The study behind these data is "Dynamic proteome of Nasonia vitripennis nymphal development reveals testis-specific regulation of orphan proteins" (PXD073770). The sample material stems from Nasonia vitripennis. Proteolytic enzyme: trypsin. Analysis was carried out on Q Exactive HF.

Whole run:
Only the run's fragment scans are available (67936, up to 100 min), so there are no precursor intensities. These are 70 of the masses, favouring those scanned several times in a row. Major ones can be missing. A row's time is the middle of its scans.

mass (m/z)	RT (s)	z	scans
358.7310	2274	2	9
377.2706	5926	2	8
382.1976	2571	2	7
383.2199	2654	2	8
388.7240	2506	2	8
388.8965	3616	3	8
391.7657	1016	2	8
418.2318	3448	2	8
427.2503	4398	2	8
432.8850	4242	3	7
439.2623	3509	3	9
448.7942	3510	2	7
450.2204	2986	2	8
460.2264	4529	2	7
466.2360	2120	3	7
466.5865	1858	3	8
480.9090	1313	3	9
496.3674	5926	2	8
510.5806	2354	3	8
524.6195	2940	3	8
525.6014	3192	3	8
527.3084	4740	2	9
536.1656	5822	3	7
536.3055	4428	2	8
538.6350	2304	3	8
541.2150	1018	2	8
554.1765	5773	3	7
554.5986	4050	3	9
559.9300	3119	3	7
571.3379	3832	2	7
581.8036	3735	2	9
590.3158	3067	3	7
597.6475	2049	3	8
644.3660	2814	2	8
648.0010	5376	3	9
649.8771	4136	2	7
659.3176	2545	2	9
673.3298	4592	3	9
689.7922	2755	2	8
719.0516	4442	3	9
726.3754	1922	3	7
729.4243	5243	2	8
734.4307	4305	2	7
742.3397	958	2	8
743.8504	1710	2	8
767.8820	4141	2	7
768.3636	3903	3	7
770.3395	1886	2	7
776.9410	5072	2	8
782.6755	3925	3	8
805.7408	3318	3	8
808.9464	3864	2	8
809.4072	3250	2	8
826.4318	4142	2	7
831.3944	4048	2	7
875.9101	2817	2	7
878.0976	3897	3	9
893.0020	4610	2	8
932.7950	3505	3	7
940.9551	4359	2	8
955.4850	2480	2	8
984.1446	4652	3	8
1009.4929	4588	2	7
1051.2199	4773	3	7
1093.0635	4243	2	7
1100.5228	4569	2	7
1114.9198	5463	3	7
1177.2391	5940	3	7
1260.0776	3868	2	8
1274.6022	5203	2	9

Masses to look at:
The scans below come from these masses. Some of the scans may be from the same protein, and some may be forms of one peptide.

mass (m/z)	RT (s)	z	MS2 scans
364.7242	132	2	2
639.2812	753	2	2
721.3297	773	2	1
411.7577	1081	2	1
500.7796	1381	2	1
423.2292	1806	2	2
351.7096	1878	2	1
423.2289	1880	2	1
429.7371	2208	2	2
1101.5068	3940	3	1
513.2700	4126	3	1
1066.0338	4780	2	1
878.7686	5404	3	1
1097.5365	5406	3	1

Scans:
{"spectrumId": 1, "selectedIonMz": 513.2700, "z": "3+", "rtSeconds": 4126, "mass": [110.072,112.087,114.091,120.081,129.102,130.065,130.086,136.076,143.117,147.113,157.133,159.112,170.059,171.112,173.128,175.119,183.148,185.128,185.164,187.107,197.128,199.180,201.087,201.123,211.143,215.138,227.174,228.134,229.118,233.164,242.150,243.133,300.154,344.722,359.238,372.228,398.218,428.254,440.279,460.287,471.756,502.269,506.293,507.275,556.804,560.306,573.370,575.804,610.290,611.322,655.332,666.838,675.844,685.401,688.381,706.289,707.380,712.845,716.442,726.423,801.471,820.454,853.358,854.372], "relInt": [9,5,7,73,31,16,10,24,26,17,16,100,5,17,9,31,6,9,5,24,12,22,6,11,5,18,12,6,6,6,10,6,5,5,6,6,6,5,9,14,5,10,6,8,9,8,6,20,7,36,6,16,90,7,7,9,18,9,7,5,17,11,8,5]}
Potential peptides:
1. SVEAFMEEAIVRR isolated at M+1: 99%
Source protein: Deoxyribodipyrimidine photo-lyase (100119526, A0A7M7LRK8)
Peaks accounted for: 112.087 = imm R-NH3 | 120.081 = imm F | 157.133 = AI-CO internal | 159.112 = a2+ | 175.119 = y1+ | 185.128 = AI internal | 187.107 = b2+ | 201.087 = EA internal | 201.123 = VE-CO internal | 229.118 = VE internal | 300.154 = VEA internal | 372.228 = y6++ | 502.269 = y8++ | 575.804 = y9++ | 611.322 = y10++ | 666.838 = y11-H2O++ | 675.844 = y11++ | 726.423 = y6-NH3+

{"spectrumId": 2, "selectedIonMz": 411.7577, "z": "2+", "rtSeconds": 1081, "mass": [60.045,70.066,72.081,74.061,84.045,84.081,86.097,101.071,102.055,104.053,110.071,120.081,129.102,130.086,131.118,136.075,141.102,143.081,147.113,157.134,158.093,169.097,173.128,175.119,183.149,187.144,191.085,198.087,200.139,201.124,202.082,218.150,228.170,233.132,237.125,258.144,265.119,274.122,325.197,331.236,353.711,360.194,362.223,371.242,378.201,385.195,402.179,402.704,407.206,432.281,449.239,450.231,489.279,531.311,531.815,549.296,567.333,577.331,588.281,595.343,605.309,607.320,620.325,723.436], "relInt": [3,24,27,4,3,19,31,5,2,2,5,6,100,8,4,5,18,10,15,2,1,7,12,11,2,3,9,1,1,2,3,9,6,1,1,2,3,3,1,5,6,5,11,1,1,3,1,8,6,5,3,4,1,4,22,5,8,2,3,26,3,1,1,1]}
Potential peptides:
1. VKYTLAK: 99%
Source protein: Small ribosomal subunit protein uS4 (100115465, A0A7M7G9P8)
Peaks accounted for: 72.081 = imm V | 74.061 = imm T | 84.081 = imm K-NH3 | 86.097 = imm L/I | 129.102 = y1-H2O+ | 130.086 = y1-NH3+ | 136.075 = imm Y | 147.113 = y1+ | 200.139 = y2-H2O+ | 201.124 = y2-NH3+ | 218.150 = y2+ | 228.170 = b2+ | 331.236 = y3+ | 353.711 = y6-NH3++ | 360.194 = YTL-H2O internal | 362.223 = y6++ | 378.201 = YTL internal | 432.281 = y4+ | 449.239 = YTLA internal | 577.331 = y5-H2O+ | 595.343 = y5+ | 723.436 = y6+

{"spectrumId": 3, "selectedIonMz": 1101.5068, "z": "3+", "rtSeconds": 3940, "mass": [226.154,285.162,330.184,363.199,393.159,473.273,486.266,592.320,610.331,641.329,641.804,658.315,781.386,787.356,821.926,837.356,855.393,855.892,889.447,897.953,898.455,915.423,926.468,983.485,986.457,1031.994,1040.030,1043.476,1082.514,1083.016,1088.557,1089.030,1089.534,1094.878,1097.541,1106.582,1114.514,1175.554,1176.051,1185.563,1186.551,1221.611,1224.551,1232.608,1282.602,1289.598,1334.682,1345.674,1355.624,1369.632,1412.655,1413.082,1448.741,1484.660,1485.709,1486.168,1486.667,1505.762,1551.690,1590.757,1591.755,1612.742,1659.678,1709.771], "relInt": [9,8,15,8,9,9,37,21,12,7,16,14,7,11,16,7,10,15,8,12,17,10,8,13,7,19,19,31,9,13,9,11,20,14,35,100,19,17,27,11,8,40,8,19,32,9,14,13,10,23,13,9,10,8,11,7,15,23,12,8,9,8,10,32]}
Potential peptides: none found

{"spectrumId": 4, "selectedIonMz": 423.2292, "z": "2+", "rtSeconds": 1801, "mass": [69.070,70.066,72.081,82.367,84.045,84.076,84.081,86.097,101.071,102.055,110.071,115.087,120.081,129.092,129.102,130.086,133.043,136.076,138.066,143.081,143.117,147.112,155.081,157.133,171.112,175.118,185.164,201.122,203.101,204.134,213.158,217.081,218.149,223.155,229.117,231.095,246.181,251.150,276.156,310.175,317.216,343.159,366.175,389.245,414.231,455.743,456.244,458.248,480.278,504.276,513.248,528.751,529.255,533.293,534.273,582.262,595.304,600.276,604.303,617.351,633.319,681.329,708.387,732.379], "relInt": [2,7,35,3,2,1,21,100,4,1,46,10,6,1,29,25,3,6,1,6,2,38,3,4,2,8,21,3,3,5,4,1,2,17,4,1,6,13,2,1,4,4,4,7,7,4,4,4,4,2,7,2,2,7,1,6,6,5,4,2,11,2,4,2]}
Potential peptides:
1. HIDFSVK: 99%
Source protein: Small ribosomal subunit protein uS4 (100115465, A0A7M7G9P8)
Peaks accounted for: 72.081 = imm V | 84.081 = imm K-NH3 | 86.097 = imm L/I | 110.071 = imm H | 120.081 = imm F | 129.102 = y1-H2O+ | 130.086 = y1-NH3+ | 147.112 = y1+ | 201.122 = ID-CO internal | 223.155 = a2+ | 229.117 = ID internal | 246.181 = y2+ | 251.150 = b2+ | 366.175 = b3+ | 414.231 = p-H2O++ | 480.278 = y4+ | 513.248 = b4+ | 582.262 = b5-H2O+ | 595.304 = y5+ | 600.276 = b5+ | 681.329 = b6-H2O+ | 708.387 = y6+

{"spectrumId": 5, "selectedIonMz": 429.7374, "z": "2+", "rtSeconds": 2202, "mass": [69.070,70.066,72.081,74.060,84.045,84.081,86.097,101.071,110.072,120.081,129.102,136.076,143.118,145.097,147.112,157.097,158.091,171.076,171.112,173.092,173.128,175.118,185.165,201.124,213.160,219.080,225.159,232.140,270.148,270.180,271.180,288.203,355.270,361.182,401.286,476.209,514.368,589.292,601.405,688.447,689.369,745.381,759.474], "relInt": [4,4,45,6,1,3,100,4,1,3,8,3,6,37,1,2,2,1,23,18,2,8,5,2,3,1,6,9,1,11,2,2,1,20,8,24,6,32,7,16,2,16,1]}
Potential peptides:
1. IGVLDEGR: 99%
Source protein: Small ribosomal subunit protein uS4 (100115465, A0A7M7G9P8)
Peaks accounted for: 72.081 = imm V | 84.045 = imm E-H2O | 86.097 = imm L/I | 129.102 = GV-CO internal | 143.118 = a2+ | 157.097 = GV internal | 158.091 = y1-NH3+ | 171.112 = b2+ | 175.118 = y1+ | 185.165 = VL-CO internal | 213.160 = VL internal | 232.140 = y2+ | 270.180 = b3+ | 361.182 = y3+ | 476.209 = y4+ | 589.292 = y5+ | 745.381 = y7+

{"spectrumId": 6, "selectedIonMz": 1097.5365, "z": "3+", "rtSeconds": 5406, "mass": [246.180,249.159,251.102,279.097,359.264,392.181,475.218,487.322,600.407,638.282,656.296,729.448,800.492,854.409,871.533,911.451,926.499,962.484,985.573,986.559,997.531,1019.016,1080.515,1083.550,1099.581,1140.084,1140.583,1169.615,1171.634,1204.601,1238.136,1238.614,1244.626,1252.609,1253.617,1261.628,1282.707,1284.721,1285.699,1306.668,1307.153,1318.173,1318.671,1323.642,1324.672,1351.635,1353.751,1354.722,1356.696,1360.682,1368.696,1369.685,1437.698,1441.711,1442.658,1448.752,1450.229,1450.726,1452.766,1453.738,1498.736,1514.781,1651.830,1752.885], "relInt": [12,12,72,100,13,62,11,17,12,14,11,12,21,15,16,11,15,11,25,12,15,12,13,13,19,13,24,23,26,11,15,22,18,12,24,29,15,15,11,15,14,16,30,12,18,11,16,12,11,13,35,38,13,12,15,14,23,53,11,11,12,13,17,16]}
Potential peptides:
1. DYIYTLNELENGLTHDDLWNAAEIQLVK: 90%
Source protein: Deoxyribodipyrimidine photo-lyase (100119526, A0A7M7LRK8)
Peaks accounted for: 246.180 = y2+ | 251.102 = a2+ | 279.097 = b2+ | 359.264 = y3+ | 392.181 = b3+ | 487.322 = y4+ | 600.407 = y5+ | 638.282 = b5-H2O+ | 656.296 = b5+ | 729.448 = y6+ | 800.492 = y7+ | 871.533 = y8+ | 985.573 = y9+ | 1019.016 = y18++ | 1083.550 = y19++ | 1140.084 = y20++ | 1140.583 = y20++ isotope | 1171.634 = y10+ | 1204.601 = y21++ | 1252.609 = y22-H2O++ | 1261.628 = y22++ | 1284.721 = y11+ | 1318.173 = y23++ | 1318.671 = y23++ isotope | 1368.696 = y24++ | 1441.711 = y25-NH3++ | 1450.229 = y25++ | 1450.726 = y25++ isotope | 1514.781 = y13+ | 1651.830 = y14+ | 1752.885 = y15+
Another precursor seems to contribute: IDIQPTHVYWAENASLVALATADQYFILK/3 at m/z 1097.58, with 926.499 = y7+ | 997.531 = y8+ | 1169.615 = y10+ | 1282.707 = y11+ | 1324.672 = b11+

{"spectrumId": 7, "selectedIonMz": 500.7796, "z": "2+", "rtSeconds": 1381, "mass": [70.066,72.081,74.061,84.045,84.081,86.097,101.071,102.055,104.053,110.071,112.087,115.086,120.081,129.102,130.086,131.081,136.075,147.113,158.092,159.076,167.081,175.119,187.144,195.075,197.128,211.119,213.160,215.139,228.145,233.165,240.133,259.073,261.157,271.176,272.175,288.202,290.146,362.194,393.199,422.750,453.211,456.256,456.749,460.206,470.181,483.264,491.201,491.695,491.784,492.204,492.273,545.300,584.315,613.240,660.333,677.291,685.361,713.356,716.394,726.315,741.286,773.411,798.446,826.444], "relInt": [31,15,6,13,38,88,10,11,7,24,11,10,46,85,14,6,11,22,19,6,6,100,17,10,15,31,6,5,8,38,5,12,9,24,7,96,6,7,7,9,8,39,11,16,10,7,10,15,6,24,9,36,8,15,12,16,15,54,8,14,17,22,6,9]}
Potential peptides:
1. ARLDQELR: 99%
Source protein: Small ribosomal subunit protein uS4 (100115465, A0A7M7G9P8)
Peaks accounted for: 84.045 = imm E-H2O | 86.097 = imm L/I | 101.071 = imm Q | 102.055 = imm E | 112.087 = imm R-NH3 | 158.092 = y1-NH3+ | 175.119 = y1+ | 211.119 = b2-NH3+ | 228.145 = b2+ | 271.176 = y2-NH3+ | 288.202 = y2+ | 456.256 = b4+ | 456.749 = y7-NH3++ | 545.300 = y4+ | 584.315 = b5+ | 660.333 = y5+ | 685.361 = a6+ | 713.356 = b6+ | 773.411 = y6+ | 798.446 = a7+ | 826.444 = b7+

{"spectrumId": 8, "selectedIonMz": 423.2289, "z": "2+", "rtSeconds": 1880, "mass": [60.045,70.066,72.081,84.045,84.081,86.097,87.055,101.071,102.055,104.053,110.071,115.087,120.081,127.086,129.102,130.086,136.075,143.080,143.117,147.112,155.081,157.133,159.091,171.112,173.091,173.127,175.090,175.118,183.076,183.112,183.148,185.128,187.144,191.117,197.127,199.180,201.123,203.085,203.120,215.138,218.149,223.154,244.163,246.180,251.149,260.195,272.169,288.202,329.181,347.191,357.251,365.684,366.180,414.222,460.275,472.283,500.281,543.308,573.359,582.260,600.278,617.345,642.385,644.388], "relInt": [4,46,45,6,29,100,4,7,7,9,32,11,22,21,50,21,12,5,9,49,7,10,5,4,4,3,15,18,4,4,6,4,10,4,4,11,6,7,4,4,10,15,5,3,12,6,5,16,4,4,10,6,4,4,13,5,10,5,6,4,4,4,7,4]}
The same precursor as scan 4. Shared peaks include scan 4's b2+, b3+, b5+, y1+ and y2+.
Potential peptides:
1. HIDFSVK: 95%
Source protein: Small ribosomal subunit protein uS4 (100115465, A0A7M7G9P8)
Peaks accounted for: 60.045 = imm S | 72.081 = imm V | 84.081 = imm K-NH3 | 86.097 = imm L/I | 110.071 = imm H | 120.081 = imm F | 129.102 = y1-H2O+ | 130.086 = y1-NH3+ | 147.112 = y1+ | 223.154 = a2+ | 246.180 = y2+ | 251.149 = b2+ | 366.180 = b3+ | 414.222 = p-H2O++ | 582.260 = b5-H2O+ | 600.278 = b5+

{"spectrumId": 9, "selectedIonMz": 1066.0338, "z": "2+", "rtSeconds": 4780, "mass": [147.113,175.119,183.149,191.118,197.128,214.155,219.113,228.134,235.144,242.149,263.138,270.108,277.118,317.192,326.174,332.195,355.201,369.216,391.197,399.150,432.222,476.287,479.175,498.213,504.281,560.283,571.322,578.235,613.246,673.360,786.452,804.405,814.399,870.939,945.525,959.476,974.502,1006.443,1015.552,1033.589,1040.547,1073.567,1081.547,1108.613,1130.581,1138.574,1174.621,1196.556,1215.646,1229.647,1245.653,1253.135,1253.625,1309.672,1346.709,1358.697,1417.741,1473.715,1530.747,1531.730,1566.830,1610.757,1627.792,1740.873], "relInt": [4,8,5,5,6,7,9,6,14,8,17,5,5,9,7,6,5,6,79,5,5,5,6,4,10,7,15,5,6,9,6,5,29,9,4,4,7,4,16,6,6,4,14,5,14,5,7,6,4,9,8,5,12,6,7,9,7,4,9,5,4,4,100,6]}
Potential peptides:
1. YVQLPGDEVDTQLLQDAAR: 99%
Source protein: U6 snRNA-associated Sm-like protein LSm2 (A0A7M7LM96)
Peaks accounted for: 175.119 = y1+ | 214.155 = QL-CO internal | 228.134 = VQ internal | 235.144 = a2+ | 242.149 = QL internal | 263.138 = b2+ | 270.108 = PGD internal | 317.192 = y3+ | 391.197 = b3+ | 399.150 = PGDE internal | 432.222 = y4+ | 476.287 = a4+ | 504.281 = b4+ | 560.283 = y5+ | 613.246 = PGDEVD internal | 673.360 = y6+ | 786.452 = y7+ | 814.399 = y15++ | 870.939 = y16++ | 1015.552 = y9+ | 1130.581 = y10+ | 1229.647 = y11+ | 1358.697 = y12+ | 1473.715 = y13+ | 1530.747 = y14+ | 1610.757 = y15-NH3+ | 1627.792 = y15+ | 1740.873 = y16+

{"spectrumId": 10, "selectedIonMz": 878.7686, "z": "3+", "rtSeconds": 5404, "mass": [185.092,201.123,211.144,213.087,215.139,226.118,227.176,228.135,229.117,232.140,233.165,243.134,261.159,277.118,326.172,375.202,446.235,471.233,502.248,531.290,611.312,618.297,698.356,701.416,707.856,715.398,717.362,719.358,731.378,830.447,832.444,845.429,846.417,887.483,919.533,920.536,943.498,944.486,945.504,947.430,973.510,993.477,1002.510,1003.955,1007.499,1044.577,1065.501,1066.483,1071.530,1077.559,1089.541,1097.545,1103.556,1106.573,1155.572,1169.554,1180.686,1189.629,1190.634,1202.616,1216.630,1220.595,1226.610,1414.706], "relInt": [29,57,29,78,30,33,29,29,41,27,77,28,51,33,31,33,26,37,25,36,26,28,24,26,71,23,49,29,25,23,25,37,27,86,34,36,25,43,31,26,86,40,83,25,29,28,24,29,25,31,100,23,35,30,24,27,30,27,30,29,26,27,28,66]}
Potential peptides:
1. AGVPLMEFVFEPDLSDGEEAAALVK: 99%
Source protein: Glutamyl-tRNA(Gln) amidotransferase subunit B, mitochondrial (A0A7M7G1P8)
Peaks accounted for: 228.135 = b3+ | 326.172 = PDL internal | 618.297 = PLMEF internal | 698.356 = b7+ | 701.416 = y7+ | 707.856 = y14++ | 717.362 = PLMEFV internal | 830.447 = y8+ | 845.429 = b8+ | 887.483 = y9+ | 944.486 = b9+ | 1002.510 = y10+ | 1071.530 = y11-H2O+ | 1089.541 = y11+ | 1155.572 = y21++ | 1202.616 = y12+ | 1220.595 = b11+ | 1414.706 = y14+

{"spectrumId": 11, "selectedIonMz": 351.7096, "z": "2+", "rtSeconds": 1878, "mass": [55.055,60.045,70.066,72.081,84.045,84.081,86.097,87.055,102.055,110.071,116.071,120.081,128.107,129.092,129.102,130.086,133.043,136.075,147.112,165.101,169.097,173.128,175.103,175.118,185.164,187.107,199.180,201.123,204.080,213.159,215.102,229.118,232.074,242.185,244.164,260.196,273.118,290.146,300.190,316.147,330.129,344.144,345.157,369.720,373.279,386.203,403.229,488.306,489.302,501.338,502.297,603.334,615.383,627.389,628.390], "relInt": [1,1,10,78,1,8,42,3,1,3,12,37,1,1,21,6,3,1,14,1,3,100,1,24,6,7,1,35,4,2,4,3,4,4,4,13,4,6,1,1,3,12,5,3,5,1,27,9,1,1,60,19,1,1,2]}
Potential peptides: no confident match

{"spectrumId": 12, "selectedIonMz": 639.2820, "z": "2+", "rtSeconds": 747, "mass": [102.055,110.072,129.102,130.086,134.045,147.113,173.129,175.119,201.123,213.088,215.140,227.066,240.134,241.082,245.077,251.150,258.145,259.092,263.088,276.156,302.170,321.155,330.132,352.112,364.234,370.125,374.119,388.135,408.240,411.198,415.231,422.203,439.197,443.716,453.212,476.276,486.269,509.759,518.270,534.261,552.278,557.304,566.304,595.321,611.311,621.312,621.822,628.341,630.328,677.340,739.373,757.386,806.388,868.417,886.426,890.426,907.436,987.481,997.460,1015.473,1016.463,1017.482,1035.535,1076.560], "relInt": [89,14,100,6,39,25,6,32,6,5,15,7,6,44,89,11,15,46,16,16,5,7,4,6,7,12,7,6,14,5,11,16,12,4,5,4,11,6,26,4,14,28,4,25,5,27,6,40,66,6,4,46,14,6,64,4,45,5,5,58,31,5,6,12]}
Potential peptides:
1. KGTGAAAAEEEED: 90%
Source protein: Small ribosomal subunit protein uS4 (100115465, A0A7M7G9P8)
Peaks accounted for: 102.055 = imm E | 134.045 = y1+ | 245.077 = y2-H2O+ | 263.088 = y2+ | 330.132 = AEE internal | 370.125 = EEE-H2O internal | 374.119 = y3-H2O+ | 388.135 = EEE internal | 415.231 = b5+ | 443.716 = b10++ | 486.269 = b6+ | 557.304 = b7+ | 611.311 = b8-NH3+ | 628.341 = b8+ | 739.373 = b9-H2O+ | 757.386 = b9+ | 868.417 = b10-H2O+ | 886.426 = b10+ | 987.481 = a11+ | 997.460 = b11-H2O+ | 1015.473 = b11+

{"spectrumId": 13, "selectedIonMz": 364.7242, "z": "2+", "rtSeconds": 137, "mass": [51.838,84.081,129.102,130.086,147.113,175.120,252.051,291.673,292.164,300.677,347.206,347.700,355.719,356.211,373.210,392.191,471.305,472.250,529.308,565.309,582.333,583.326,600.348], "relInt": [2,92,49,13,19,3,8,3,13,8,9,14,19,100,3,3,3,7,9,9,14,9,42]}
Potential peptides: no reliable match

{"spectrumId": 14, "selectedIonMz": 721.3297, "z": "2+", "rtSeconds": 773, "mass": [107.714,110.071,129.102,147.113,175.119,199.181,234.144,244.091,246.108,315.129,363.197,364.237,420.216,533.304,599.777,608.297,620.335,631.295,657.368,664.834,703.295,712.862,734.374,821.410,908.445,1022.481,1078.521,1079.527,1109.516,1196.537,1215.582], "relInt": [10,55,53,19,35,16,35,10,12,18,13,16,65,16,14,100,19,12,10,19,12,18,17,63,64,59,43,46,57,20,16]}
Potential peptides:
1. SGTSSNSSNSLGSTR: 99%
Source protein: Protein brunelleschi (A0A7M7IN59)
Peaks accounted for: 175.119 = y1+ | 246.108 = b3+ | 315.129 = b4-H2O+ | 363.197 = y3+ | 420.216 = y4+ | 533.304 = y5+ | 620.335 = y6+ | 734.374 = y7+ | 821.410 = y8+ | 908.445 = y9+ | 1022.481 = y10+ | 1109.516 = y11+ | 1196.537 = y12+

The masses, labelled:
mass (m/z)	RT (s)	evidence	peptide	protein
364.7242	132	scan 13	unknown	-
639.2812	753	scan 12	KGTGAAAAEEEED	Small ribosomal subunit protein uS4 (A0A7M7G9P8)
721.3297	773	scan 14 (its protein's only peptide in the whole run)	SGTSSNSSNSLGSTR	Protein brunelleschi (A0A7M7IN59) (rests on one peptide)
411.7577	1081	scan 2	VKYTLAK	Small ribosomal subunit protein uS4 (A0A7M7G9P8)
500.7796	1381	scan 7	ARLDQELR	Small ribosomal subunit protein uS4 (A0A7M7G9P8)
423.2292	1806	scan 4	HIDFSVK	Small ribosomal subunit protein uS4 (A0A7M7G9P8)
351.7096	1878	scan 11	unknown	-
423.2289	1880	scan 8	HIDFSVK	Small ribosomal subunit protein uS4 (A0A7M7G9P8)
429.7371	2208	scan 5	IGVLDEGR	Small ribosomal subunit protein uS4 (A0A7M7G9P8)
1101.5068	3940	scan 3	unknown	-
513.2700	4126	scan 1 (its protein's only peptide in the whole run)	SVEAFMEEAIVRR isolated at M+1	Deoxyribodipyrimidine photo-lyase (A0A7M7LRK8) (rests on one peptide)
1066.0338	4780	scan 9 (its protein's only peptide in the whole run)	YVQLPGDEVDTQLLQDAAR	U6 snRNA-associated Sm-like protein LSm2 (A0A7M7LM96) (rests on one peptide)
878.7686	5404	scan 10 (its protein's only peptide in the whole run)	AGVPLMEFVFEPDLSDGEEAAALVK	Glutamyl-tRNA(Gln) amidotransferase subunit B, mitochondrial (A0A7M7G1P8) (rests on one peptide)
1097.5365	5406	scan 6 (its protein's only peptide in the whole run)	DYIYTLNELENGLTHDDLWNAAEIQLVK	Deoxyribodipyrimidine photo-lyase (A0A7M7LRK8) (rests on one peptide)

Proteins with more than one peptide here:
- Scans 1 and 6: 2 peptides of Deoxyribodipyrimidine photo-lyase (100119526, A0A7M7LRK8). These scans cover residues 383-395 and 431-458 of its 568 residues.
- Scans 2, 4, 5, 7, 8 and 12: 5 peptides of Small ribosomal subunit protein uS4 (100115465, A0A7M7G9P8). These scans cover residues 24-31, 47-53, 85-92, 157-163 and 181-193 of its 193 residues.